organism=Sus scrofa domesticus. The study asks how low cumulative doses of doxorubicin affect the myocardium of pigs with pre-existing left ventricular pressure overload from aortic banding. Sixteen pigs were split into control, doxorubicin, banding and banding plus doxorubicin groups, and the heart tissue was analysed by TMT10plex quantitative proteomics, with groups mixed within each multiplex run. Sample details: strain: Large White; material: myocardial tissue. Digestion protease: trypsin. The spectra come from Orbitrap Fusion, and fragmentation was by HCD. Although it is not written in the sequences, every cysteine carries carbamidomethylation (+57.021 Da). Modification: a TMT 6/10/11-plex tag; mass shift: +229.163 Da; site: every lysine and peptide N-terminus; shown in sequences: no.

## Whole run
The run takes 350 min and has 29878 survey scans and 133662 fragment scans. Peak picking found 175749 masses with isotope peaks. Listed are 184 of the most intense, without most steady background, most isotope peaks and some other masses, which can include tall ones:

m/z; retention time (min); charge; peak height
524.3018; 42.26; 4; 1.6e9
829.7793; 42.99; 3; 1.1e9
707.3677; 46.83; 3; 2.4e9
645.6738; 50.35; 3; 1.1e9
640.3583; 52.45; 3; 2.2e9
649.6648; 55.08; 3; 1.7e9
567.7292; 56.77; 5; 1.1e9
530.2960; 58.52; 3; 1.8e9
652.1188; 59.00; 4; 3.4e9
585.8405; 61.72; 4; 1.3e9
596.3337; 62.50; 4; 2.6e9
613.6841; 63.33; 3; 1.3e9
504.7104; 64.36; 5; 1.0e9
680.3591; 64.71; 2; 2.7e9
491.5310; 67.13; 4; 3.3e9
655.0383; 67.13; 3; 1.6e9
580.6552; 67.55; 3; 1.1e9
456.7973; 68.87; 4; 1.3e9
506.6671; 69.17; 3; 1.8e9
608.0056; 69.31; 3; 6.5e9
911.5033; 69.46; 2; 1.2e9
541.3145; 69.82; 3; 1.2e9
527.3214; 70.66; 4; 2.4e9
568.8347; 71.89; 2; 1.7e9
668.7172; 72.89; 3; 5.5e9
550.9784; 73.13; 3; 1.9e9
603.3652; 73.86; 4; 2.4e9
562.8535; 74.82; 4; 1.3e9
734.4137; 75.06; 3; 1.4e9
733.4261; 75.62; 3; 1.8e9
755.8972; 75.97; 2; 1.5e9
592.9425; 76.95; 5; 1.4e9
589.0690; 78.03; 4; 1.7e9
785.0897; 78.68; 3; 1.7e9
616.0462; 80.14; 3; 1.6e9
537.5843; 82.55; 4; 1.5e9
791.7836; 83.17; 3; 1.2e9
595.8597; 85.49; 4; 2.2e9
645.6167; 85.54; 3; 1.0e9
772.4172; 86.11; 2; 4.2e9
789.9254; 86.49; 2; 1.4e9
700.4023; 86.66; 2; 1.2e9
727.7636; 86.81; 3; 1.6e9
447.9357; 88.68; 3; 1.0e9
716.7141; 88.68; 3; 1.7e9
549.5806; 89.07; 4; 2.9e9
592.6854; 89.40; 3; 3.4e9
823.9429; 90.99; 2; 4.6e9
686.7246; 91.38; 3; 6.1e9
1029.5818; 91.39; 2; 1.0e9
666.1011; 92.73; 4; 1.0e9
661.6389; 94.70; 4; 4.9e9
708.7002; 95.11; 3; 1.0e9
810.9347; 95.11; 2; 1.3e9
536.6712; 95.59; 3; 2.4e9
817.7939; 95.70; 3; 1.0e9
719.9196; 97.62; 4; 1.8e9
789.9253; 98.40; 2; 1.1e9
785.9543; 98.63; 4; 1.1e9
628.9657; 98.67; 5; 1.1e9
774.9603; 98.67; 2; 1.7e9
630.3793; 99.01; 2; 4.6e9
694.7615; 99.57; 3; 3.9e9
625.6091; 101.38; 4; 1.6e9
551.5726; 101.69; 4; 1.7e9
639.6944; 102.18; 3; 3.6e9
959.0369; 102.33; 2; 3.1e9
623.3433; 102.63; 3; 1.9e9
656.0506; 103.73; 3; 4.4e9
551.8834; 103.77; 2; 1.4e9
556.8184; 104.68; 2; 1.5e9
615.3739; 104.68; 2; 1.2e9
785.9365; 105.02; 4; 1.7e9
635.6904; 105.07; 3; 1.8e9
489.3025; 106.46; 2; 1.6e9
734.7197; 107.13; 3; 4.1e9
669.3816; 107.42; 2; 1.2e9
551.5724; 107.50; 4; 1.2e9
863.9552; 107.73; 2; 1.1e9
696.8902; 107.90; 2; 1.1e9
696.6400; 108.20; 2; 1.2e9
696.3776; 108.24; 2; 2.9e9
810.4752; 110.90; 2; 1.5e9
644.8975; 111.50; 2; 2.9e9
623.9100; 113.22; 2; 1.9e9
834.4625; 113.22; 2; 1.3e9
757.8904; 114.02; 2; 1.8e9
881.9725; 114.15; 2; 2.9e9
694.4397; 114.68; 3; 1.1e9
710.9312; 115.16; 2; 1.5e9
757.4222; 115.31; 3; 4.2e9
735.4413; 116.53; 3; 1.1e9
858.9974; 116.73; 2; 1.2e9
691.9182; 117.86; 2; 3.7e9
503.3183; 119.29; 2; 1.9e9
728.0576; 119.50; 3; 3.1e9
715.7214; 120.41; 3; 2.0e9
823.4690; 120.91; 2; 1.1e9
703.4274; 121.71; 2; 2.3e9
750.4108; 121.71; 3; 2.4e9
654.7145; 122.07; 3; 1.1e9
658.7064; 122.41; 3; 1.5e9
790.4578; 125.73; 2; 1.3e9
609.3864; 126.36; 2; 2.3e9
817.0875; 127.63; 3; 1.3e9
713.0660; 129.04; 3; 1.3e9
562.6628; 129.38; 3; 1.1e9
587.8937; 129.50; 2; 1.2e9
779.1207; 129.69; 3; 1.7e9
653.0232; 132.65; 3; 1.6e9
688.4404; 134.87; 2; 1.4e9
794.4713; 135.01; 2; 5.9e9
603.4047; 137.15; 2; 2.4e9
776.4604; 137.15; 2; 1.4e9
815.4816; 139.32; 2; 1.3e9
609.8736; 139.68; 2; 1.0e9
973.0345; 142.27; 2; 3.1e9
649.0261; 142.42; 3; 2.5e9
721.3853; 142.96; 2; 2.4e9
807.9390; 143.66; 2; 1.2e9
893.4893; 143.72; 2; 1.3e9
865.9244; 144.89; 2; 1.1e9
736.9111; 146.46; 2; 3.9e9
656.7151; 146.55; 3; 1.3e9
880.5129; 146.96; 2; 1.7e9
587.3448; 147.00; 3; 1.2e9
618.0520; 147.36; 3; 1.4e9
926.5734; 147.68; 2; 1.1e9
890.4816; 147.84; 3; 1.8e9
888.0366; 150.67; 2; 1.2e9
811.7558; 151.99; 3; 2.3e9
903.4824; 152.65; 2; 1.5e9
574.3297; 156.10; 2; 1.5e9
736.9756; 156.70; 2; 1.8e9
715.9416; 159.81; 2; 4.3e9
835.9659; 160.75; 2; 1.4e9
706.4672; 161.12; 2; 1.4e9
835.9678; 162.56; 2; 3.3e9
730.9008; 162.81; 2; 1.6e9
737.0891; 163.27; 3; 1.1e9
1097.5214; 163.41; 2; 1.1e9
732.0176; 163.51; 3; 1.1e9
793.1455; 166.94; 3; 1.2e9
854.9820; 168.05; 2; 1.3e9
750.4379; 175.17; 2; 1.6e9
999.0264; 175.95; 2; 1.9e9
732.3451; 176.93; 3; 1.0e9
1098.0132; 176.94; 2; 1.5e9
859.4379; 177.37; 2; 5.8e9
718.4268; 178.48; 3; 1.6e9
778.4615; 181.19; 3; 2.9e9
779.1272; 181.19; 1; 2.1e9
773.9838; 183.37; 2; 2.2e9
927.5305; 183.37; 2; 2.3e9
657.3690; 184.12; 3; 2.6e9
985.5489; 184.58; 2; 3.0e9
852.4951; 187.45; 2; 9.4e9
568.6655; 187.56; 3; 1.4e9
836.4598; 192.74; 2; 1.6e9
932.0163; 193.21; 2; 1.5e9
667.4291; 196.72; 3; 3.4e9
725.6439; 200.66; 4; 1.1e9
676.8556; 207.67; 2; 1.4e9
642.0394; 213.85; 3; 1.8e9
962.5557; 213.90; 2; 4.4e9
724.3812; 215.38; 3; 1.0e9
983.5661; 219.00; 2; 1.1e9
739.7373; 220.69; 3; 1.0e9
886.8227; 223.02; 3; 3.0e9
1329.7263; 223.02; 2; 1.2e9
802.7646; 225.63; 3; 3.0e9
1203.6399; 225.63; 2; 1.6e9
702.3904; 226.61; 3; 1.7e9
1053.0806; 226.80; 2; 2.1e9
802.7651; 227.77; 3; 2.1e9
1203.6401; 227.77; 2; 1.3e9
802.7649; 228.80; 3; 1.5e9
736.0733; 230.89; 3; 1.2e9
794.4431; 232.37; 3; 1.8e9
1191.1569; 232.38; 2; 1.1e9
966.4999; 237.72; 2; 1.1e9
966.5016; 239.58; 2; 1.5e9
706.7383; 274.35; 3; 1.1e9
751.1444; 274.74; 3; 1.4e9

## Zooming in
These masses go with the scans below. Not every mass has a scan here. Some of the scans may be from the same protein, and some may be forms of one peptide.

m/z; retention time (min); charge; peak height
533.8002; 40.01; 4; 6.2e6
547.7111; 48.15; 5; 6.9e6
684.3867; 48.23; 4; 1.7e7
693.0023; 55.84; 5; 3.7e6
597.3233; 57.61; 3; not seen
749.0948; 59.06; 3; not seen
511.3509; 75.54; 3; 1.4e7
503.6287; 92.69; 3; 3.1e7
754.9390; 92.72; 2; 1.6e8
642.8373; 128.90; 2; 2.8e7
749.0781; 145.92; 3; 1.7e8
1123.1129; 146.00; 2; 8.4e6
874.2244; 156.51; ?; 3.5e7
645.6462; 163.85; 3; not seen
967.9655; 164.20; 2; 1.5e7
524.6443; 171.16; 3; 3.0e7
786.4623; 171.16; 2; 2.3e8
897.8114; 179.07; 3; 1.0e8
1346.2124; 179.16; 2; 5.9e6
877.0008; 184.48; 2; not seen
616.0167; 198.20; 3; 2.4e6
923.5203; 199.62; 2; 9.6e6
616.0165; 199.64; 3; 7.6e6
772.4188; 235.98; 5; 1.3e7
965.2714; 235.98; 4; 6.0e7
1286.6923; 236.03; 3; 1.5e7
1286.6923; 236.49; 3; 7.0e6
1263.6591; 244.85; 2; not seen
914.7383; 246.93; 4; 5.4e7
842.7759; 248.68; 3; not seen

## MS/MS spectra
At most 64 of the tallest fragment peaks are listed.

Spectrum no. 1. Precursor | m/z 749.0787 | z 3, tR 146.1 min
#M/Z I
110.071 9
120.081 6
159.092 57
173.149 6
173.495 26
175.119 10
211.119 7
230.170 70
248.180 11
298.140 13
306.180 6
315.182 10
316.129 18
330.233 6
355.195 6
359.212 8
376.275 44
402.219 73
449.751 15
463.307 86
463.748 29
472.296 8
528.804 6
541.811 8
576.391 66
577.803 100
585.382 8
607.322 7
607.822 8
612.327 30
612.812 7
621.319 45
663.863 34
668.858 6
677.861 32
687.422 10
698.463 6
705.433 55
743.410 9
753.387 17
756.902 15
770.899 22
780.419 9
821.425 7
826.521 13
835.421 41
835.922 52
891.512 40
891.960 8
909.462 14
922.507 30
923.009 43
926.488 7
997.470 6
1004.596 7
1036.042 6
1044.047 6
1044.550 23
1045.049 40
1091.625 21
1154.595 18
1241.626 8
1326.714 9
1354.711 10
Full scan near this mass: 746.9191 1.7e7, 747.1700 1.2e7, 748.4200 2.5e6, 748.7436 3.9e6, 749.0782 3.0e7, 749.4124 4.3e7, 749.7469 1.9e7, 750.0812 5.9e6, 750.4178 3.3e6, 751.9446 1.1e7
Ions assigned:
| m/z | ion |
|---|---|
| 577.80 | b9^2 |
| 463.31 | y2 |
| 402.22 | b2 |
| 230.17 | cleaved tag |
| 576.39 | y3 |
| 159.09 | imm(W) |
| 705.43 | y4 |
| 835.92 | b13^2 isotope |
| 621.32 | b10^2 |
| 376.28 | y1 |
| 923.01 | y14^2 isotope |
| 835.42 | b13^2 |
| 891.51 | y5 |
| 677.86 | b11^2 |
| 922.51 | y14^2 |
| 612.33 | b4-NH3 |
| 463.75 | b7^2 |
| 770.90 | b12^2 |
| 1091.63 | y7 |
| 316.13 | internal WE |
| 1154.60 | b9 |
| 909.46 | b7-NH3 |
| 298.14 | internal PAE |
| 315.18 | b4^2 |
| 1354.71 | b11 |
| 687.42 | y4-H2O |
| 780.42 | b6-NH3 |
| 1326.71 | a11 |
| 743.41 | prec-NH3^3 |
| 1241.63 | b10 |
| 891.96 | b14^2 |
| 926.49 | b7 |
| 1004.60 | y6 |
| 306.18 | b4-H2O^2 |
| 355.20 | b5-NH3^2 |
| 668.86 | b11-H2O^2 |
Sequence: GDARPAEIDSLWEISK
Estimated probability: 0.99

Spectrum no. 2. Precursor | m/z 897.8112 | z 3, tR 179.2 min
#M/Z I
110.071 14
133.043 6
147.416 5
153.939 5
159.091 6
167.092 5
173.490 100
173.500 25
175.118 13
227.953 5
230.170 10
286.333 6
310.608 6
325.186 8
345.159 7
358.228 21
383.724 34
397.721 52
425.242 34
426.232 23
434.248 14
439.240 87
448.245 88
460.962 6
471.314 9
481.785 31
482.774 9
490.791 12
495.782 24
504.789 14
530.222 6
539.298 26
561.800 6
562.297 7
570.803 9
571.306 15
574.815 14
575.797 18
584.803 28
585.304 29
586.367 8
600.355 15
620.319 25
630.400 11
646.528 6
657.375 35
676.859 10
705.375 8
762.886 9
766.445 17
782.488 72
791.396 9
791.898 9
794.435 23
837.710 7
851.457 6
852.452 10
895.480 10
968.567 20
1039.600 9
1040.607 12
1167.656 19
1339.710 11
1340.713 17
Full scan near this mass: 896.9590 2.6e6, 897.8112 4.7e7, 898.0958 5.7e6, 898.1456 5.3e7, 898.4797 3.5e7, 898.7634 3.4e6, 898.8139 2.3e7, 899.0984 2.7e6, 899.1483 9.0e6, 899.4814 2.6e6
Ions assigned:
| m/z | ion |
|---|---|
| 448.25 | b6^2 |
| 439.24 | b6-H2O^2 |
| 782.49 | y7 |
| 397.72 | b5^2 |
| 657.38 | b4 |
| 585.30 | b8^2 isotope |
| 584.80 | b8^2 |
| 620.32 | b9^2 |
| 495.78 | b7-H2O^2 |
| 794.44 | b5 |
| 358.23 | b1 |
| 968.57 | y8 |
| 1167.66 | y11 |
| 575.80 | b8-H2O^2 |
| 1340.71 | y13 isotope |
| 766.45 | a5 |
| 600.36 | b3 |
| 504.79 | b7^2 |
| 110.07 | imm(H) |
| 175.12 | y1 |
| 1040.61 | y9 isotope |
| 1339.71 | y13 |
| 676.86 | b10^2 |
| 230.17 | cleaved tag |
| 895.48 | b6 |
| 791.90 | b13^2 isotope |
| 1039.60 | y9 |
| 762.89 | b12^2 |
| 471.31 | b2 |
| 791.40 | b13^2 |
| 705.38 | b11^2 |
| 586.37 | y5 |
| 325.19 | internal PVQ |
| 345.16 | internal ICA |
| 133.04 | imm(C(cam)) |
| 159.09 | imm(W) |
Sequence: QIEGHTICALGDGAAWPVQGLIR
Estimated probability: 0.99

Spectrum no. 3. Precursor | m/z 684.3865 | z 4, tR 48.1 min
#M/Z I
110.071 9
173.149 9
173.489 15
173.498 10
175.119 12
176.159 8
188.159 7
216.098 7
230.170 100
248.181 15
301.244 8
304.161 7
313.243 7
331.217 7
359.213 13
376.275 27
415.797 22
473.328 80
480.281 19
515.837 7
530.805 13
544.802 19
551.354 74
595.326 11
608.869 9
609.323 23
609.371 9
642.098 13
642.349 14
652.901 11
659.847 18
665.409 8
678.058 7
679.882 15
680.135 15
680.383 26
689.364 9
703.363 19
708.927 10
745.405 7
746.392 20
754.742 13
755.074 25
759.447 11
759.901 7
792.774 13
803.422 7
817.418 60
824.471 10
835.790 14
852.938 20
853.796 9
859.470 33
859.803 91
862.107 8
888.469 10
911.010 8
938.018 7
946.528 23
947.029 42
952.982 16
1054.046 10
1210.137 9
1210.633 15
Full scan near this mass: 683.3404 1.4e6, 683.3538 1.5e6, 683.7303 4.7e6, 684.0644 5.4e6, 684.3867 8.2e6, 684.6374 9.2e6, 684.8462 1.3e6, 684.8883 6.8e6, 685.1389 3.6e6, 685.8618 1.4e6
Ions assigned:
| m/z | ion |
|---|---|
| 230.17 | cleaved tag |
| 473.33 | y2 |
| 551.35 | y6^2 |
| 817.42 | b10^2 |
| 376.28 | y1 |
| 680.38 | prec-NH3^4 isotope |
| 755.07 | b14^3 isotope |
| 609.32 | b6^2 |
| 415.80 | y3^2 |
| 852.94 | b11^2 |
| 703.36 | b8^2 |
| 544.80 | b5^2 |
| 480.28 | b4^2 |
| 659.85 | b7^2 |
| 952.98 | b13^2 |
| 680.14 | prec-NH3^4 |
| 679.88 | prec-H2O^4 |
| 359.21 | b1 |
| 754.74 | b14^3 |
| 792.77 | y15^3 |
| 759.45 | y10^2 |
| 708.93 | y9^2 |
| 609.37 | y7^2 isotope |
| 608.87 | y7^2 |
| 665.41 | y8^2 |
| 759.90 | b9^2 |
| 331.22 | a1 |
| 515.84 | y5^2 |
Sequence: ENKEEETSIDAAEKPK
Estimated probability: 0.99

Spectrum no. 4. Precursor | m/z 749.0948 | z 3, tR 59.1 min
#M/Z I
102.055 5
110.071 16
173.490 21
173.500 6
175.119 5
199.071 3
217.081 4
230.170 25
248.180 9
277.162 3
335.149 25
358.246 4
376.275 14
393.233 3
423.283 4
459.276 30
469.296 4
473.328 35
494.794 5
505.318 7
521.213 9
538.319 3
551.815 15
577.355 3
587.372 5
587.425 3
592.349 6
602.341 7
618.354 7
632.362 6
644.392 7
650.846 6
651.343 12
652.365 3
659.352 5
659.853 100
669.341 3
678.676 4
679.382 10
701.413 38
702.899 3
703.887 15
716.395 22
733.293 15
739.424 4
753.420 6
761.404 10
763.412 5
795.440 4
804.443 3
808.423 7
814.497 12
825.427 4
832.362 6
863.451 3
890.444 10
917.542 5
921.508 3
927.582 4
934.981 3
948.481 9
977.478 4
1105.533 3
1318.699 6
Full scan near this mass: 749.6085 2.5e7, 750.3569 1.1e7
Ions assigned:
| m/z | ion |
|---|---|
| 659.85 | b9^2 |
| 701.41 | y5 |
| 473.33 | y2 |
| 459.28 | b5^2 |
| 230.17 | cleaved tag |
| 716.40 | b10^2 |
| 551.82 | b7^2 |
| 376.28 | y1 |
| 651.34 | b9-NH3^2 |
| 814.50 | y6 |
| 644.39 | y4 |
| 602.34 | b8^2 |
| 650.85 | b9-H2O^2 |
| 1318.70 | b9 |
| 494.79 | b6^2 |
| 917.54 | b5 |
| 587.37 | y3 |
| 358.25 | b3^2 |
| 217.08 | internal TD |
| 927.58 | y7 |
| 199.07 | internal TD-H2O |
| 587.43 | b1 |
Sequence: KGASDANTDLIGGNPK
Estimated probability: 0.99

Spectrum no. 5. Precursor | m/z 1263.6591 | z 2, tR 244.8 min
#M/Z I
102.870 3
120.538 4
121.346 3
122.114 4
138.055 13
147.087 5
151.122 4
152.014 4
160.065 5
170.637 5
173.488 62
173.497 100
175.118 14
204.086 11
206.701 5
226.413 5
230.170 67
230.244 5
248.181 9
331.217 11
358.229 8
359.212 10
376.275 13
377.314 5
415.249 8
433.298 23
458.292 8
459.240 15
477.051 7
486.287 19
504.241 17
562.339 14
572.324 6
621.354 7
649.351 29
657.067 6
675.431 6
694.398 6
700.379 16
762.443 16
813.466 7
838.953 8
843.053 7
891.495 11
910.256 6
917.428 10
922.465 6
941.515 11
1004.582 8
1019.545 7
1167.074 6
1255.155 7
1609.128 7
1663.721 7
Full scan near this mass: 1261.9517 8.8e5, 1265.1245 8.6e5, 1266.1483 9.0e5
Ions assigned:
| m/z | ion |
|---|---|
| 230.17 | cleaved tag |
| 649.35 | b5 |
| 433.30 | y2 |
| 486.29 | b4 |
| 562.34 | y3 |
| 376.28 | y1 |
| 891.50 | y6 |
| 1004.58 | y7 |
| 358.23 | b2 |
| 458.29 | a4 |
| 415.25 | b3 |
| 621.35 | a5 |
| 1255.16 | prec-NH3^2 |
| 675.43 | y4 |
| 922.47 | b7 |
Sequence: GAGAYICGEETALIESIEGK
Estimated probability: 0.99

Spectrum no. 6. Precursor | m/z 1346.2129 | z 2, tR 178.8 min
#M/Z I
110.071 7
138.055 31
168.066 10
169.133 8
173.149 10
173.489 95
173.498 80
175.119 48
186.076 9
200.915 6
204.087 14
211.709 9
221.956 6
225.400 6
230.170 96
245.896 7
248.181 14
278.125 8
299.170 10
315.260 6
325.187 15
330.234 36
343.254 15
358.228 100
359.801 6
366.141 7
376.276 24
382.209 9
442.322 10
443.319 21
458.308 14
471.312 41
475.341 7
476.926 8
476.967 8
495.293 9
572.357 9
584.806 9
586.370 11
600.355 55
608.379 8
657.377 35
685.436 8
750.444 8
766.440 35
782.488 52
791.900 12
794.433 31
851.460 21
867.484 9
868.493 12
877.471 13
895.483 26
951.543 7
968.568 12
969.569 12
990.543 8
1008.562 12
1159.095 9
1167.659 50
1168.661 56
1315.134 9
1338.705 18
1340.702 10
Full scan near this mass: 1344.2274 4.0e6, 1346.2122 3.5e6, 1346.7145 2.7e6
The same neutral mass as scan 2, at another charge and at about the same time. Shared peaks include that scan's b4, b5, b6, y1, y5, y7, y8 and y11.
Ions assigned:
| m/z | ion |
|---|---|
| 358.23 | b1 |
| 230.17 | cleaved tag |
| 1168.66 | y11 isotope |
| 600.36 | b3 |
| 782.49 | y7 |
| 1167.66 | y11 |
| 175.12 | y1 |
| 471.31 | b2 |
| 330.23 | a1 |
| 657.38 | b4 |
| 766.44 | a5 |
| 794.43 | b5 |
| 895.48 | b6 |
| 443.32 | a2 |
| 325.19 | internal PVQ |
| 458.31 | y4 |
| 877.47 | b6-H2O |
| 969.57 | y8 isotope |
| 968.57 | y8 |
| 1008.56 | b7 |
| 586.37 | y5 |
| 299.17 | internal QGL |
| 382.21 | internal PVQG |
| 572.36 | a3 |
| 495.29 | internal PVQGL |
| 1159.10 | y22-NH3^2 |
| 867.48 | a6 |
| 608.38 | internal PVQGLI |
| 685.44 | y6 |
| 951.54 | y8-NH3 |
| 110.07 | imm(H) |
Sequence: QIEGHTICALGDGAAWPVQGLIR
Estimated probability: 0.99

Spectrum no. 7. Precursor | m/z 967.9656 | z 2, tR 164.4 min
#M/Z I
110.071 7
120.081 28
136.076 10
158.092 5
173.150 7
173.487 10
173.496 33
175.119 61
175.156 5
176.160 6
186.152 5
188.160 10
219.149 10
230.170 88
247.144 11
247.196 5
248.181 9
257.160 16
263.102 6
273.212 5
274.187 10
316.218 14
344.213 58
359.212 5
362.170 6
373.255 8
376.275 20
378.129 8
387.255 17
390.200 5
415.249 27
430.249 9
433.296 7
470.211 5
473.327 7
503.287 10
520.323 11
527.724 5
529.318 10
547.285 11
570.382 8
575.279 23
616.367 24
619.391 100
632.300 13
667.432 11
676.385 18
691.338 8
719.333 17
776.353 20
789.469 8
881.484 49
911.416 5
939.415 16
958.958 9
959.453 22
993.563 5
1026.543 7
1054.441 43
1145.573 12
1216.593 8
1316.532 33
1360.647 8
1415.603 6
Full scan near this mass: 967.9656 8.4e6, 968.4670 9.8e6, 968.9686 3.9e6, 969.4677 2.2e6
Ions assigned:
| m/z | ion |
|---|---|
| 619.39 | y5 |
| 230.17 | cleaved tag |
| 175.12 | y1 |
| 344.21 | b1 |
| 881.48 | y7 |
| 1054.44 | b8 |
| 1316.53 | b10 |
| 120.08 | imm(F) |
| 415.25 | b2 |
| 575.28 | b3 |
| 959.45 | prec-NH3^2 |
| 776.35 | b6 |
| 387.26 | a2 |
| 719.33 | b5 |
| 939.42 | b7 |
| 257.16 | y2-NH3 |
| 316.22 | a1 |
| 632.30 | b4 |
| 547.29 | a3 |
| 247.14 | internal VF |
| 520.32 | y4 |
| 274.19 | y2 |
| 219.15 | internal VF-CO |
| 136.08 | imm(Y) |
| 958.96 | prec-H2O^2 |
| 1216.59 | y10 |
| 691.34 | a5 |
| 1360.65 | y12 |
| 378.13 | internal DFD |
| 373.26 | y3 |
| 362.17 | internal FDV |
| 1415.60 | b11 |
| 263.10 | internal DF |
| 911.42 | a7 |
| 158.09 | y1-NH3 |
Sequence: NACGSGYDFDVFVVR
Estimated probability: 0.99

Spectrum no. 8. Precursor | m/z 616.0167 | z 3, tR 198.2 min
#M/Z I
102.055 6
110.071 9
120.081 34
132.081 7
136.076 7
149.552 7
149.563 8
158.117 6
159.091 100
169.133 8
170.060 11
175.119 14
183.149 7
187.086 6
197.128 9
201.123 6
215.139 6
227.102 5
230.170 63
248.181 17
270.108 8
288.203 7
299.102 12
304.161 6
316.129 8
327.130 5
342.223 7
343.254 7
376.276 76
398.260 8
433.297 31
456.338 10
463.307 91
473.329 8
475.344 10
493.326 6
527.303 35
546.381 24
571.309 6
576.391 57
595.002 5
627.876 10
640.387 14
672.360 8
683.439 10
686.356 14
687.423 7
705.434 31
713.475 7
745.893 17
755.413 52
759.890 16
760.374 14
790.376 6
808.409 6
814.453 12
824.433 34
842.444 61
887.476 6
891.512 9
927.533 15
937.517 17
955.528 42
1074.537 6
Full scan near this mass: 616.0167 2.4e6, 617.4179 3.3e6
Against scan 1, the neutral mass is about 399.19 Da lighter. Shared peaks include scan 1's y1, y2, y3, y4 and y5. Shifted by that mass: scan 1's b7 to 527.30 (b3 here), b9 to 755.41 (b5 here), b10 to 842.44 (b6 here), b11 to 955.53 (b7 here).
Ions assigned:
| m/z | ion |
|---|---|
| 159.09 | imm(W) |
| 463.31 | y2 |
| 376.28 | y1 |
| 230.17 | cleaved tag |
| 842.44 | b6 |
| 576.39 | y3 |
| 755.41 | b5 |
| 955.53 | b7 |
| 527.30 | b3 |
| 824.43 | b6-H2O |
| 705.43 | y4 |
| 937.52 | b7-H2O |
| 927.53 | a7 |
| 640.39 | b4 |
| 814.45 | a6 |
| 891.51 | y5 |
| 398.26 | b2 |
| 316.13 | internal WE |
| 687.42 | y4-H2O |
| 201.12 | internal SL |
| 102.06 | imm(E) |
Sequence: PAEIDSLWEISK
Estimated probability: 0.99

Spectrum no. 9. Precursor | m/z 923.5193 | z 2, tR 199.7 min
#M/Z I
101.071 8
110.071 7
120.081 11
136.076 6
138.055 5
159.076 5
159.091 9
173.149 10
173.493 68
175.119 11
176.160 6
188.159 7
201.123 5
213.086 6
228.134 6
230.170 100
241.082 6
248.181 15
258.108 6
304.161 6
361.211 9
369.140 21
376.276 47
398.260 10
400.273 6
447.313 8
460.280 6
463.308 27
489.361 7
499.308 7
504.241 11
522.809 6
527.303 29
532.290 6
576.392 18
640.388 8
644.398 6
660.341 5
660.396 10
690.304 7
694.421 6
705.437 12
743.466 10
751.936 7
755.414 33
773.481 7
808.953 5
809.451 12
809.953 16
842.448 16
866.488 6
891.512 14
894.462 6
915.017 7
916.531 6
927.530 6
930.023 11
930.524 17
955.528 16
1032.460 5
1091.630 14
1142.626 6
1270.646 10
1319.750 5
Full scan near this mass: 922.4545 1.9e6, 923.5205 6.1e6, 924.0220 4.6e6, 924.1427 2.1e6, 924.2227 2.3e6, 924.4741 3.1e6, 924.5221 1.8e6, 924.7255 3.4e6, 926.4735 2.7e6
The same neutral mass as scan 8, in a different charge state. Shared peaks include that scan's b5, b6, b7, y1, y2, y3, y4 and y5.
Ions assigned:
| m/z | ion |
|---|---|
| 230.17 | cleaved tag |
| 376.28 | y1 |
| 755.41 | b5 |
| 527.30 | b3 |
| 463.31 | y2 |
| 576.39 | y3 |
| 842.45 | b6 |
| 955.53 | b7 |
| 891.51 | y5 |
| 1091.63 | y7 |
| 705.44 | y4 |
| 398.26 | b2 |
| 1270.65 | b9 |
| 159.09 | imm(W) |
| 640.39 | b4 |
| 915.02 | prec-NH3^2 |
| 499.31 | a3 |
| 927.53 | a7 |
| 1319.75 | y9 |
Sequence: PAEIDSLWEISK
Estimated probability: 0.99

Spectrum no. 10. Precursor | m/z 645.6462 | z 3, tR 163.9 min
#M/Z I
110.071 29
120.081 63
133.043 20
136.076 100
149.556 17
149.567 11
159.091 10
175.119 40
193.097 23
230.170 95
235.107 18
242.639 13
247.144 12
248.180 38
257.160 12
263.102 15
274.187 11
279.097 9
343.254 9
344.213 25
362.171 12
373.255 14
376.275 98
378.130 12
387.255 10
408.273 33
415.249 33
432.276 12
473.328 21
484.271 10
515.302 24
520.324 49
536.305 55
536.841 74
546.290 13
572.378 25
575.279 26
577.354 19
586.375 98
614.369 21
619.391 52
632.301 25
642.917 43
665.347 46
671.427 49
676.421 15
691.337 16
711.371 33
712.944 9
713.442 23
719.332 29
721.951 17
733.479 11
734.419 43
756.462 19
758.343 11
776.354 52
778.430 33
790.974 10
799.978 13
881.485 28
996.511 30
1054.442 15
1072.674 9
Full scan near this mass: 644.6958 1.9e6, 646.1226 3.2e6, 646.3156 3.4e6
The same neutral mass as scan 7, at another charge. The peaks in common include that scan's b6, b8, y1, y2, y3, y4, y5 and y7.
Ions assigned:
| m/z | ion |
|---|---|
| 136.08 | imm(Y) |
| 230.17 | cleaved tag |
| 120.08 | imm(F) |
| 619.39 | y5 |
| 776.35 | b6 |
| 520.32 | y4 |
| 734.42 | y6 |
| 175.12 | y1 |
| 415.25 | b2 |
| 996.51 | y8 |
| 719.33 | b5 |
| 881.49 | y7 |
| 575.28 | b3 |
| 632.30 | b4 |
| 344.21 | b1 |
| 133.04 | imm(C(cam)) |
| 691.34 | a5 |
| 1054.44 | b8 |
| 373.26 | y3 |
| 378.13 | internal DFD |
| 362.17 | internal FDV |
| 257.16 | y2-NH3 |
| 758.34 | b6-H2O |
| 274.19 | y2 |
| 387.26 | a2 |
Sequence: NACGSGYDFDVFVVR
Estimated probability: 0.99

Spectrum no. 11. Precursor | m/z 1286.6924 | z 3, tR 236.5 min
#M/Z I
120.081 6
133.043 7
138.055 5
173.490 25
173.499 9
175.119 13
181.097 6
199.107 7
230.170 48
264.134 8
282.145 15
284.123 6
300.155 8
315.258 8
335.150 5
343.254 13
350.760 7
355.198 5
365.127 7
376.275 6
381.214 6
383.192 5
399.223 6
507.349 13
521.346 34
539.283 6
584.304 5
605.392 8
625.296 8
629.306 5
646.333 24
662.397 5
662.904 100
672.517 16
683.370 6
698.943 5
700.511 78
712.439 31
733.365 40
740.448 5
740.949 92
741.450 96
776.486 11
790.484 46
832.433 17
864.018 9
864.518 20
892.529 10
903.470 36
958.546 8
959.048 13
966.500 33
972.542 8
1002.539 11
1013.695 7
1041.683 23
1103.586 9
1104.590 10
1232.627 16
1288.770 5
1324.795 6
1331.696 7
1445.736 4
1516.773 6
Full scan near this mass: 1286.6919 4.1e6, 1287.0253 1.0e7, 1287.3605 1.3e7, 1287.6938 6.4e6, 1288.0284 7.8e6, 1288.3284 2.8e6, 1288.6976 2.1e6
Ions assigned:
| m/z | ion |
|---|---|
| 662.90 | b8^2 |
| 741.45 | b10^2 isotope |
| 740.95 | b10^2 |
| 700.51 | b2 |
| 230.17 | cleaved tag |
| 790.48 | b11^2 |
| 733.37 | y6 |
| 903.47 | y8 |
| 521.35 | b5^2 |
| 712.44 | b9^2 |
| 646.33 | y5 |
| 1041.68 | b5 |
| 832.43 | y7 |
| 672.52 | a2 |
| 1232.63 | y11 |
| 282.15 | internal PTT-H2O |
| 175.12 | y1 |
| 343.25 | b1 |
| 1002.54 | y9 |
| 1104.59 | y10 isotope |
| 892.53 | b13^2 |
| 1103.59 | y10 |
| 864.02 | b12^2 |
| 605.39 | b7^2 |
| 315.26 | a1 |
| 300.16 | internal PTT |
| 625.30 | internal PPFPAD |
| 972.54 | b14^2 |
| 1013.70 | a5 |
| 1331.70 | y12 |
| 350.76 | b2^2 |
| 365.13 | internal FGC |
| 133.04 | imm(C(cam)) |
| 199.11 | internal PT |
| 120.08 | imm(F) |
| 1324.80 | b8 |
| 284.12 | internal PAD |
| 181.10 | internal PT-H2O |
| 1516.77 | y14 |
| 399.22 | internal PTTV |
| 539.28 | internal PADVGV |
| 584.30 | internal PTTVAN |
| 335.15 | y2 |
| 383.19 | internal PADV |
| 629.31 | y5-NH3 |
| 355.20 | internal AVSP |
| 1445.74 | y13 |
Sequence: LKPPFPADVGVFGCPTTVANVETVAVSPTICR
Estimated probability: 0.99

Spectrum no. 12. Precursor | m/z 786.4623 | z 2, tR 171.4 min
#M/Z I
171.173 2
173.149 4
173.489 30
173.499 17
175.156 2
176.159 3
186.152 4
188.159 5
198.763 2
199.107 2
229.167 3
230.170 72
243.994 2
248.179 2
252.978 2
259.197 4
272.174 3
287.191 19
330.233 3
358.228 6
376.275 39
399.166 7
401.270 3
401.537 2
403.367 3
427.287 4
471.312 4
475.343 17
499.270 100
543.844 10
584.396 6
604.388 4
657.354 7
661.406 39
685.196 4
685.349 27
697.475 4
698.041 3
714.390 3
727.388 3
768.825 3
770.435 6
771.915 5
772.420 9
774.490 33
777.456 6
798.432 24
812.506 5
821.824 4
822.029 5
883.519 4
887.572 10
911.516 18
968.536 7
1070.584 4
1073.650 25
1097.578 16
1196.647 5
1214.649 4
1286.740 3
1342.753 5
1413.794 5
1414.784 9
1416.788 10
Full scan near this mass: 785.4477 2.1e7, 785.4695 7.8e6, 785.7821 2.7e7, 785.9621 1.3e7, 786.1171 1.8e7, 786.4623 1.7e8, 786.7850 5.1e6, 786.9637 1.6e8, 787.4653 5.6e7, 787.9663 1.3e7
Ions assigned:
| m/z | ion |
|---|---|
| 499.27 | b3 |
| 230.17 | cleaved tag |
| 376.28 | y1 |
| 661.41 | y4 |
| 774.49 | y5 |
| 685.35 | b4 |
| 1073.65 | y7 |
| 798.43 | b5 |
| 287.19 | b1 |
| 911.52 | b6 |
| 475.34 | y2 |
| 1097.58 | b8 |
| 887.57 | y6 |
| 399.17 | internal PDW |
| 657.35 | a4 |
| 968.54 | b7 |
| 777.46 | prec-H2O^2 |
| 770.44 | a5 |
| 1196.65 | b9 |
| 604.39 | y3 |
| 259.20 | a1 |
| 883.52 | a6 |
Sequence: GPDWILGEVK
Estimated probability: 0.99

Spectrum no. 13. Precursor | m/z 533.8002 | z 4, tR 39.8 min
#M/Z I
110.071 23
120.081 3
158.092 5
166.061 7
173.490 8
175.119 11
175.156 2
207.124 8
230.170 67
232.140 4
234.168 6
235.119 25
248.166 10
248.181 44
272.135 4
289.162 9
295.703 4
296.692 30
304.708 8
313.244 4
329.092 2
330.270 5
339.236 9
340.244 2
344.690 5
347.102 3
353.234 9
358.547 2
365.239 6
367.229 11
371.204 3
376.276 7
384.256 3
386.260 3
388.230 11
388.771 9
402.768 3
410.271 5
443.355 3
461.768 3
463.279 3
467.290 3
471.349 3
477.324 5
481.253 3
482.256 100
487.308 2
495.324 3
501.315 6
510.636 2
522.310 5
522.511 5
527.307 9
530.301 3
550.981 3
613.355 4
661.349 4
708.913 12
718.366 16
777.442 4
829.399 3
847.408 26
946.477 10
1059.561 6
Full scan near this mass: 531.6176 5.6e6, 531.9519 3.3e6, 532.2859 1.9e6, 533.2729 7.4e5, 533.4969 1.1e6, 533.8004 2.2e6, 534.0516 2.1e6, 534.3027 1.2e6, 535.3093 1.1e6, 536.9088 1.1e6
Ions assigned:
| m/z | ion |
|---|---|
| 482.26 | b2 |
| 230.17 | cleaved tag |
| 847.41 | y8 |
| 235.12 | internal PH |
| 110.07 | imm(H) |
| 718.37 | y7 |
| 708.91 | y11^2 |
| 388.23 | y4 |
| 175.12 | y1 |
| 367.23 | b1 |
| 946.48 | y9 |
| 289.16 | y3 |
| 339.24 | a1 |
| 207.12 | internal PH-CO |
| 1059.56 | y10 |
| 501.32 | y5 |
| 158.09 | y1-NH3 |
| 232.14 | y2 |
| 272.14 | y3-NH3 |
| 777.44 | y12^2 |
| 661.35 | y6 |
| 471.35 | internal KL |
| 371.20 | y4-NH3 |
| 829.40 | y8-H2O |
| 495.32 | internal HK |
| 550.98 | y13^3 |
| 347.10 | internal EGC |
| 443.36 | internal KL-CO |
| 329.09 | internal EGC-H2O |
| 358.55 | b5^3 |
Sequence: HDPHKLVEGCLVGGR
Estimated probability: 0.99

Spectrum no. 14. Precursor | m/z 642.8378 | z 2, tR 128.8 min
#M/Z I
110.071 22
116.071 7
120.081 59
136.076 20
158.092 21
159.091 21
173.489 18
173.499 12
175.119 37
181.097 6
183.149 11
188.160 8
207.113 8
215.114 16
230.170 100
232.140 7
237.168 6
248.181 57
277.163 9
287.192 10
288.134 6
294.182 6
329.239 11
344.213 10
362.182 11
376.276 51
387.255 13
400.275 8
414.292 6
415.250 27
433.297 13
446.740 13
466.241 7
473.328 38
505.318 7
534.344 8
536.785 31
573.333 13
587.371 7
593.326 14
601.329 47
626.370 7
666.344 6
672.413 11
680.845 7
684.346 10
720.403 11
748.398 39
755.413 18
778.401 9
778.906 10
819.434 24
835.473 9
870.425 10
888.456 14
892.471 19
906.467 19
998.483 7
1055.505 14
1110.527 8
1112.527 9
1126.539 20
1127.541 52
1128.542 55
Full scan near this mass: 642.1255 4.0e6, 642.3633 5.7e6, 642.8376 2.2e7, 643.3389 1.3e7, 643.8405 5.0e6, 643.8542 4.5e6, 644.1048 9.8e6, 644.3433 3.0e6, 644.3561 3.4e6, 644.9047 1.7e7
Ions assigned:
| m/z | ion |
|---|---|
| 230.17 | cleaved tag |
| 120.08 | imm(F) |
| 601.33 | b4 |
| 748.40 | b5 |
| 175.12 | y1 |
| 415.25 | b3 |
| 819.43 | b6 |
| 159.09 | imm(W) |
| 158.09 | y1-NH3 |
| 906.47 | b7 |
| 215.11 | y2-NH3 |
| 888.46 | b7-H2O |
| 387.26 | a3 |
| 573.33 | a4 |
| 362.18 | y3-NH3 |
| 720.40 | a5 |
| 684.35 | y6 |
| 287.19 | b1 |
| 344.21 | b2 |
| 870.43 | y7 |
| 232.14 | y2 |
| 998.48 | y9 |
| 466.24 | y4 |
Sequence: GGAWFASFGR
Estimated probability: 0.99

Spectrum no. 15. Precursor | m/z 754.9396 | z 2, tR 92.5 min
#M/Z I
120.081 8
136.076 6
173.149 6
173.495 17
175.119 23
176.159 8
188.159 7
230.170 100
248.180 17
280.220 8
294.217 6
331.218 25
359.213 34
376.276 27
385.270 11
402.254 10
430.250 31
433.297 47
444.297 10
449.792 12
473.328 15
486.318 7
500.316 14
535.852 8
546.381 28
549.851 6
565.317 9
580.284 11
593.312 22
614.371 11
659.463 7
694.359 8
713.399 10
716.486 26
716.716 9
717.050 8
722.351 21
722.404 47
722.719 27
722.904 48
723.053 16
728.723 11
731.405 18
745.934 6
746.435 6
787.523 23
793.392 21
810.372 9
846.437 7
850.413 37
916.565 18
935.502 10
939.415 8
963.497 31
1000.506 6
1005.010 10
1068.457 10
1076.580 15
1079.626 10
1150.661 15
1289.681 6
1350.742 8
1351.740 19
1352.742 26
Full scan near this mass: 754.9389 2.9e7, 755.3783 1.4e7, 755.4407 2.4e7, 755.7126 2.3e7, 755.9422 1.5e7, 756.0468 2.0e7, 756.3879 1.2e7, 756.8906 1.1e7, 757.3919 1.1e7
Ions assigned:
| m/z | ion |
|---|---|
| 230.17 | cleaved tag |
| 433.30 | y2 |
| 850.41 | b6 |
| 359.21 | b1 |
| 430.25 | b2 |
| 963.50 | b7 |
| 546.38 | y3 |
| 376.28 | y1 |
| 716.49 | y5 |
| 331.22 | a1 |
| 787.52 | y6 |
| 593.31 | b3 |
| 722.35 | b4 |
| 793.39 | b5 |
| 916.57 | y7 |
| 1150.66 | y9 |
| 1076.58 | b8 |
| 935.50 | a7 |
| 402.25 | a2 |
| 1079.63 | y8 |
| 565.32 | a3 |
| 694.36 | a4 |
| 659.46 | y4 |
| 746.44 | prec-H2O^2 isotope |
| 136.08 | imm(Y) |
| 745.93 | prec-H2O^2 |
Sequence: EAYEAGLIGK
Estimated probability: 0.99

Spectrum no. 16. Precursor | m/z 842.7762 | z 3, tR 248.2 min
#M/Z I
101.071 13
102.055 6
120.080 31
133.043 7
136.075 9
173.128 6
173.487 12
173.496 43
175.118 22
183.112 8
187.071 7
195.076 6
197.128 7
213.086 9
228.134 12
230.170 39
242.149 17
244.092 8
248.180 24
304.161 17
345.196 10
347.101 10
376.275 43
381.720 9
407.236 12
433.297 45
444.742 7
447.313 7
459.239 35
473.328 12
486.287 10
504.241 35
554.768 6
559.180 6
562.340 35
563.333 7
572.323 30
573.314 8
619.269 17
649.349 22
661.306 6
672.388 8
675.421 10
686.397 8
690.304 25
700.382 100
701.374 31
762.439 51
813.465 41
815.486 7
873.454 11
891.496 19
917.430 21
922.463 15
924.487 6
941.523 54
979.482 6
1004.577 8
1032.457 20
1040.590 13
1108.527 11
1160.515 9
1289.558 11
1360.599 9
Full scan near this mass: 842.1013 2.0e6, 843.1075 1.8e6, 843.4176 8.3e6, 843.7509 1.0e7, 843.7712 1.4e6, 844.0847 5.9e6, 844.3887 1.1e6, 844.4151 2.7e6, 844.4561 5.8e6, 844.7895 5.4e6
The same neutral mass as scan 5, at another charge, but 3 min later. Shared peaks include that scan's b5, b7, y1, y2, y3, y4, y6 and y7.
Ions assigned:
| m/z | ion |
|---|---|
| 762.44 | b6 |
| 433.30 | y2 |
| 376.28 | y1 |
| 230.17 | cleaved tag |
| 562.34 | y3 |
| 649.35 | b5 |
| 891.50 | y6 |
| 922.46 | b7 |
| 1108.53 | b9 |
| 347.10 | internal CGE |
| 486.29 | b4 |
| 675.42 | y4 |
| 136.08 | imm(Y) |
| 1004.58 | y7 |
| 133.04 | imm(C(cam)) |
| 102.06 | imm(E) |
| 979.48 | b8 |
Sequence: GAGAYICGEETALIESIEGK
Estimated probability: 0.99
Probable co-eluting peptide: NDLQLQVQAEQDNLADAEER/3 at m/z 843.42, with y1 175.12, y2 304.16, b2 459.24, y4 504.24, b3 572.32, y5 619.27, y6 690.30, b4 700.38, b5 813.47, y8 917.43, b6 941.52, y9 1032.46, b7 1040.59, y10 1160.52, y11 1289.56, y12 1360.60

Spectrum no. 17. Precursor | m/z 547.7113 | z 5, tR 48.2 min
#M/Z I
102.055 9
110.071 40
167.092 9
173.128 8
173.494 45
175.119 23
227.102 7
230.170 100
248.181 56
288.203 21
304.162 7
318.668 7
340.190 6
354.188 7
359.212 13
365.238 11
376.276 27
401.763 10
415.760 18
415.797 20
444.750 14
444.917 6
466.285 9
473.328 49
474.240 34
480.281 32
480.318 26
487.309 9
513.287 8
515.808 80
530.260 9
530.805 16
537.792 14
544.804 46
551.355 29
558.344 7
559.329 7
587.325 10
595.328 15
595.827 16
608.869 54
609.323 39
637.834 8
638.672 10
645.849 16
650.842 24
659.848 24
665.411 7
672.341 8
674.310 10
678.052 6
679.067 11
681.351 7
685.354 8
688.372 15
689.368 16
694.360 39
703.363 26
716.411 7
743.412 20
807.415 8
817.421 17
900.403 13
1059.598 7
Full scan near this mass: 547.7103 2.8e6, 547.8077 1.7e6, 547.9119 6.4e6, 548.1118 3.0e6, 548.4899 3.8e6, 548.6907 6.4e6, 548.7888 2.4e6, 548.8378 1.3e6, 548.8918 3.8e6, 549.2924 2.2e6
Same neutral mass as scan 3, in a different charge state and at about the same time. Recurring here: that scan's b8^2, b10^2, y1, y2, y3^2, y6^2, y7^2 and y8^2.
Ions assigned:
| m/z | ion |
|---|---|
| 230.17 | cleaved tag |
| 608.87 | y7^2 |
| 473.33 | y2 |
| 544.80 | b5^2 |
| 609.32 | b6^2 |
| 694.36 | b8-H2O^2 |
| 480.28 | b4^2 |
| 551.36 | y6^2 |
| 376.28 | y1 |
| 480.32 | y4^2 |
| 703.36 | b8^2 |
| 650.84 | b7-H2O^2 |
| 659.85 | b7^2 |
| 415.80 | y3^2 |
| 415.76 | b3^2 |
| 817.42 | b10^2 |
| 359.21 | b1 |
| 102.06 | imm(E) |
| 558.34 | internal AEK |
| 665.41 | y8^2 |
Sequence: ENKEEETSIDAAEKPK
Estimated probability: 0.99

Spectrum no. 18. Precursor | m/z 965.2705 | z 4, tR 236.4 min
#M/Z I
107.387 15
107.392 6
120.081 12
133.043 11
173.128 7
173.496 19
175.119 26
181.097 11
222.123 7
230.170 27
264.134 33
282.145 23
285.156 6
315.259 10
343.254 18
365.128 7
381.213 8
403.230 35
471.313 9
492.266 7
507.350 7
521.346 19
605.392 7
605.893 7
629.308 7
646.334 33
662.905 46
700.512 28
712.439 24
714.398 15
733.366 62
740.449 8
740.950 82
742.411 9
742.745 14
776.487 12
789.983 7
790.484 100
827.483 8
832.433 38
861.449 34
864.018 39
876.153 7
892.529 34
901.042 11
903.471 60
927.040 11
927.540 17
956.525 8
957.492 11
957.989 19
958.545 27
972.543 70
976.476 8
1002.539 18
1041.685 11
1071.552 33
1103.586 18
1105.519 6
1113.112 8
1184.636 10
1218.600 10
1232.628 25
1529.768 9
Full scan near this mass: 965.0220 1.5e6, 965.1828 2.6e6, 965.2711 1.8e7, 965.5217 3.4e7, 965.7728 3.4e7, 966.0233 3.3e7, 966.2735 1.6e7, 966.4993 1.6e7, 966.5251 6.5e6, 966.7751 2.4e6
The same neutral mass as scan 11, at another charge and at about the same time. Recurring here: that scan's y1, y5, y6, y7, y8, y9, y10 and y11.
Ions assigned:
| m/z | ion |
|---|---|
| 790.48 | b11^2 |
| 740.95 | b10^2 |
| 972.54 | b14^2 |
| 733.37 | y6 |
| 903.47 | y8 |
| 662.91 | b8^2 |
| 864.02 | b12^2 |
| 832.43 | y7 |
| 892.53 | b13^2 |
| 646.33 | y5 |
| 700.51 | b2 |
| 230.17 | cleaved tag |
| 175.12 | y1 |
| 1232.63 | y11 |
| 712.44 | b9^2 |
| 521.35 | b5^2 |
| 1103.59 | y10 |
| 343.25 | b1 |
| 1002.54 | y9 |
| 120.08 | imm(F) |
| 1041.69 | b5 |
| 133.04 | imm(C(cam)) |
| 315.26 | a1 |
| 1113.11 | b17-H2O^2 |
| 605.89 | b7^2 isotope |
| 605.39 | b7^2 |
| 629.31 | y5-NH3 |
| 365.13 | internal FGC |
| 285.16 | internal VAN |
Sequence: LKPPFPADVGVFGCPTTVANVETVAVSPTICR
Estimated probability: 0.99

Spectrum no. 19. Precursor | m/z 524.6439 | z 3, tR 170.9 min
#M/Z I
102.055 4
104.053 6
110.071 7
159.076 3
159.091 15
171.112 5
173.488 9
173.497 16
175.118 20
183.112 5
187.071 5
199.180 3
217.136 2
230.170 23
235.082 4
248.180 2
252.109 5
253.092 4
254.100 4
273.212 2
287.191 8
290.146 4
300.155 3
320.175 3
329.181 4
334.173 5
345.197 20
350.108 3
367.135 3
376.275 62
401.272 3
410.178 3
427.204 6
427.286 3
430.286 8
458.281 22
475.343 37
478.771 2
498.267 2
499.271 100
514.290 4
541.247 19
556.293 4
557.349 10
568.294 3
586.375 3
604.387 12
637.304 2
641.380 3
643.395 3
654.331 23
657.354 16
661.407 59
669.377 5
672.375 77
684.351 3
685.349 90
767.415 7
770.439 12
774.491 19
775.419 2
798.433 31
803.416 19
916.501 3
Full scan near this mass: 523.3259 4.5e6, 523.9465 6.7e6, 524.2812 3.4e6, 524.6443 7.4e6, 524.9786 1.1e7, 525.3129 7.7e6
The same neutral mass as scan 12, in a different charge state and at about the same time. Shared peaks include that scan's b3, b4, b5, y1, y2, y3, y4 and y5.
Ions assigned:
| m/z | ion |
|---|---|
| 499.27 | b3 |
| 685.35 | b4 |
| 376.28 | y1 |
| 661.41 | y4 |
| 475.34 | y2 |
| 798.43 | b5 |
| 230.17 | cleaved tag |
| 774.49 | y5 |
| 657.35 | a4 |
| 159.09 | imm(W) |
| 770.44 | a5 |
| 604.39 | y3 |
| 287.19 | b1 |
| 171.11 | internal LG |
| 187.07 | internal GE |
| 102.06 | imm(E) |
| 586.38 | y3-H2O |
| 643.40 | y4-H2O |
| 300.16 | internal LGE |
| 159.08 | internal GE-CO |
Sequence: GPDWILGEVK
Estimated probability: 0.99
Probable co-eluting peptide: DLVDMLLNHDR/3 at m/z 523.95, with y1 175.12, y2 290.15, y3 427.20, b2 458.28, y4 541.25, b3 557.35, y5 654.33, b4 672.38, y6 767.42, b5 803.42, b6 916.50

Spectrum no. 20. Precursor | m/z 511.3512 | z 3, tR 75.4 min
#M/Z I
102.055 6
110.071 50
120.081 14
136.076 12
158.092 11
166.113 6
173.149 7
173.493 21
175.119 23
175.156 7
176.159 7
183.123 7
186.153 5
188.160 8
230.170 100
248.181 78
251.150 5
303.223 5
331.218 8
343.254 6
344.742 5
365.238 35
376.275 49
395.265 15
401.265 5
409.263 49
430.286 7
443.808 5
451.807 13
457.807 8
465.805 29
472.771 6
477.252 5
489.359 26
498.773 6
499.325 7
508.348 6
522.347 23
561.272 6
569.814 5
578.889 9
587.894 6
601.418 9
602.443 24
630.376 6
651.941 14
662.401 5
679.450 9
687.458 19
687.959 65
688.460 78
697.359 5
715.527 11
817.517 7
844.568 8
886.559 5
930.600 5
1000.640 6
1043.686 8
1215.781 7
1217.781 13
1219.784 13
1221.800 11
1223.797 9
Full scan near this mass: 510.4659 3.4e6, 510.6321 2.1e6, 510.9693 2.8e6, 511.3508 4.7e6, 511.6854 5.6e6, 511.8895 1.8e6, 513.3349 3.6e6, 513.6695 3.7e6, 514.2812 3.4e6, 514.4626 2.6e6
Ions assigned:
| m/z | ion |
|---|---|
| 230.17 | cleaved tag |
| 409.26 | b3^2 |
| 376.28 | y1 |
| 465.81 | b4^2 |
| 489.36 | y2 |
| 602.44 | y3 |
| 522.35 | b5^2 |
| 715.53 | y4 |
| 601.42 | y6^2 |
| 578.89 | b6^2 |
| 331.22 | b1 |
| 844.57 | y5 |
| 1043.69 | b5 |
| 817.52 | b3 |
| 102.06 | imm(E) |
| 930.60 | b4 |
| 303.22 | a1 |
| 344.74 | b2^2 |
Sequence: TKEILLK
Estimated probability: 0.98

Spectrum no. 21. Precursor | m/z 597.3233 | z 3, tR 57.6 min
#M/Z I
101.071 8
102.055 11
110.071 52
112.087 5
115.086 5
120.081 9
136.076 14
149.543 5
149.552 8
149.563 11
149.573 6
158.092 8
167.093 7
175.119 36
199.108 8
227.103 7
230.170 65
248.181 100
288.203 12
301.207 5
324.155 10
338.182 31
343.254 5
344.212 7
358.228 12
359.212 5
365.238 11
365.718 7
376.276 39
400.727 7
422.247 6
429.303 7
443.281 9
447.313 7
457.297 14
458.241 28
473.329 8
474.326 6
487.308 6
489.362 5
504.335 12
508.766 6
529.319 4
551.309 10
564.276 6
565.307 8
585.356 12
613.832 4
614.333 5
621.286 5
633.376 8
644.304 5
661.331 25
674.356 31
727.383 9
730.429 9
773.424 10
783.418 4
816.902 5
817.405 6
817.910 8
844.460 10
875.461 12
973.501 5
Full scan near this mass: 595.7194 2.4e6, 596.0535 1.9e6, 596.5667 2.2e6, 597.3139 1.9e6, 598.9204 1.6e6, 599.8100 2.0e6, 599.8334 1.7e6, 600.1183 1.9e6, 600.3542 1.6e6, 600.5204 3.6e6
Ions assigned:
| m/z | ion |
|---|---|
| 230.17 | cleaved tag |
| 376.28 | y1 |
| 674.36 | b4 |
| 504.34 | y2 |
| 102.06 | imm(E) |
| 773.42 | b5 |
| 844.46 | b6 |
| 730.43 | y4 |
| 633.38 | y3 |
| 101.07 | imm(Q) |
| 365.72 | y4^2 |
| 487.31 | y2-NH3 |
| 359.21 | b1 |
| 973.50 | b7 |
Sequence: EVTDVAESPEQK
Estimated probability: 0.99
Probable co-eluting peptide: LGERDDTIPPEYR/3 at m/z 597.31, with y1 175.12, y2 338.18, b3 529.32, y4 564.28, y5 661.33, y7 875.46

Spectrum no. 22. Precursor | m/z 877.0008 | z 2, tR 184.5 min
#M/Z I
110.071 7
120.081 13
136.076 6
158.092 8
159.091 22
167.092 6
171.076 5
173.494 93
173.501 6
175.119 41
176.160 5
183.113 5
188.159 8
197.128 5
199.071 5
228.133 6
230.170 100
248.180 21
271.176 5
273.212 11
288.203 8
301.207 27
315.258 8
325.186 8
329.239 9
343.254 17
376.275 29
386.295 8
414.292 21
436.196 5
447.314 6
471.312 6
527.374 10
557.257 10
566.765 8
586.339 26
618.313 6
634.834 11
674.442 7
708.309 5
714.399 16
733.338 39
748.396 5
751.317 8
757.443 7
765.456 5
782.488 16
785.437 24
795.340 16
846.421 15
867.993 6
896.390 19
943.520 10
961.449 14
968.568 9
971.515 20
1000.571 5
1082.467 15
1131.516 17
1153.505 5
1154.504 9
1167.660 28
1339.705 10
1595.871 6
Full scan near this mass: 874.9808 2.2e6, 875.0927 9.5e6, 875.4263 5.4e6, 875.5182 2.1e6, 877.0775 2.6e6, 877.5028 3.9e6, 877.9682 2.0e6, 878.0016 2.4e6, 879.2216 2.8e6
Against scan 6, this peptide measures about 938.42 Da lighter. The peaks in common include that scan's y1, y7, y8 and y11.
Ions assigned:
| m/z | ion |
|---|---|
| 230.17 | cleaved tag |
| 175.12 | y1 |
| 1167.66 | y11 |
| 301.21 | b1 |
| 586.34 | b4 |
| 785.44 | b7 |
| 159.09 | imm(W) |
| 414.29 | b2 |
| 971.52 | b8 |
| 782.49 | y7 |
| 714.40 | b6 |
| 273.21 | a1 |
| 943.52 | a8 |
| 1339.71 | y13 |
| 968.57 | y8 |
| 158.09 | y1-NH3 |
| 288.20 | y2 |
| 325.19 | internal PVQ |
| 386.30 | a2 |
| 757.44 | a7 |
| 471.31 | b3 |
| 867.99 | prec-H2O^2 |
| 271.18 | y2-NH3 |
| 765.46 | y7-NH3 |
Sequence: ALGDGAAWPVQGLIR
Estimated probability: 0.99

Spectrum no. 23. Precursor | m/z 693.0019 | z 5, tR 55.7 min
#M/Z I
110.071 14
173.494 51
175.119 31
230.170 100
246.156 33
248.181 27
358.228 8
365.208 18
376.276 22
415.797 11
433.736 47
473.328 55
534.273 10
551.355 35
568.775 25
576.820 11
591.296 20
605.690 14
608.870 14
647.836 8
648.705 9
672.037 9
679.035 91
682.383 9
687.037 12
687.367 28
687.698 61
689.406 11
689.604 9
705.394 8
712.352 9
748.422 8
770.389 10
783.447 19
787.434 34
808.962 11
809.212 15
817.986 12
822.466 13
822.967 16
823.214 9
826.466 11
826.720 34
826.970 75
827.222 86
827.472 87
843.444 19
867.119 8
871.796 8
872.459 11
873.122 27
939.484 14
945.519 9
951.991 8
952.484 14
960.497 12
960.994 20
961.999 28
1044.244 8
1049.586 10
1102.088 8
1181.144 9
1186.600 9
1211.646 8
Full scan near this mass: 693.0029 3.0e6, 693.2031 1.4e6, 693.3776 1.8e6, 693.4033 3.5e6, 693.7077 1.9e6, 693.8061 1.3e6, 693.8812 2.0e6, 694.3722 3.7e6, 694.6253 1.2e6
Compared with scan 17, the neutral mass is about 726.45 Da heavier. The peaks in common include that scan's y1, y2, y3^2, y6^2 and y7^2.
Ions assigned:
| m/z | ion |
|---|---|
| 230.17 | cleaved tag |
| 473.33 | y2 |
| 551.36 | y6^2 |
| 787.43 | b14^3 |
| 376.28 | y1 |
| 605.69 | b9^3 |
| 608.87 | y7^2 |
| 689.41 | prec-H2O^5 |
| 415.80 | y3^2 |
| 689.60 | prec-NH3^5 |
| 648.71 | b10^3 |
| 682.38 | b11^3 |
| 358.23 | b1 |
Sequence: QQIKENKEEETSIDAAEKPK
Estimated probability: 0.90

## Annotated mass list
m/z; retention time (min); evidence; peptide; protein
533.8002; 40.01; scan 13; HDPHKLVEGCLVGGR; NDUFV1
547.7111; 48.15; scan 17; ENKEEETSIDAAEKPK; SMCT1
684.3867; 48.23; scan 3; ENKEEETSIDAAEKPK; SMCT1
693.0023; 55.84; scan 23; QQIKENKEEETSIDAAEKPK; SMCT1
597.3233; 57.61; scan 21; EVTDVAESPEQK; SMCT1
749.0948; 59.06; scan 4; KGASDANTDLIGGNPK; SMCT1
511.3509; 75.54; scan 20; TKEILLK; NDUFV1
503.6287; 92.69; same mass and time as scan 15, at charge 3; EAYEAGLIGK; NDUFV1
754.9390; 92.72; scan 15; EAYEAGLIGK; NDUFV1
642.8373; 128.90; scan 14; GGAWFASFGR; NDUFV1
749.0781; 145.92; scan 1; GDARPAEIDSLWEISK; NDUFV1
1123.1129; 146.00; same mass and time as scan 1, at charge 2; GDARPAEIDSLWEISK; NDUFV1
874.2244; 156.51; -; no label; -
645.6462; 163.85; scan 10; NACGSGYDFDVFVVR; NDUFV1
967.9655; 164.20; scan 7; NACGSGYDFDVFVVR; NDUFV1
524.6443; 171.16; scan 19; GPDWILGEVK; NDUFV1
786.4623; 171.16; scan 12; GPDWILGEVK; NDUFV1
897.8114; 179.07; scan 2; QIEGHTICALGDGAAWPVQGLIR; NDUFV1
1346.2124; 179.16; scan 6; QIEGHTICALGDGAAWPVQGLIR; NDUFV1
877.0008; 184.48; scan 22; ALGDGAAWPVQGLIR; NDUFV1
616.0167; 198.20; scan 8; PAEIDSLWEISK; NDUFV1
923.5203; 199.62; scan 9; PAEIDSLWEISK; NDUFV1
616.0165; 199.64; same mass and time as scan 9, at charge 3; PAEIDSLWEISK; NDUFV1
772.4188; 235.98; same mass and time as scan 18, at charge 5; LKPPFPADVGVFGCPTTVANVETVAVSPTICR; NDUFV1
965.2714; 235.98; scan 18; LKPPFPADVGVFGCPTTVANVETVAVSPTICR; NDUFV1
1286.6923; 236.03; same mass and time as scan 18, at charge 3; LKPPFPADVGVFGCPTTVANVETVAVSPTICR; NDUFV1
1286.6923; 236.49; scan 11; LKPPFPADVGVFGCPTTVANVETVAVSPTICR; NDUFV1
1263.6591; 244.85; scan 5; GAGAYICGEETALIESIEGK; NDUFV1
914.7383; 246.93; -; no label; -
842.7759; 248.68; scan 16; GAGAYICGEETALIESIEGK; NDUFV1

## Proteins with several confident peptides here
- Scans 1, 2, 5, 6, 7, 8, 9, 10, 11, 12, 13, 14, 15, 16, 18, 19, 20 and 22: 12 peptides of NADH dehydrogenase [ubiquinone] flavoprotein 1, mitochondrial (NDUFV1, A0A8D1GLK1). These scans cover residues 65-81, 133-147, 175-219, 225-256, 258-267 and 402-440 of its 464 residues.
- Scans 3, 4, 17, 21 and 23: 4 peptides of Monocarboxylate transporter 1 (SMCT1, B2CZF5). These scans cover residues 224-239 and 457-488 of its 501 residues.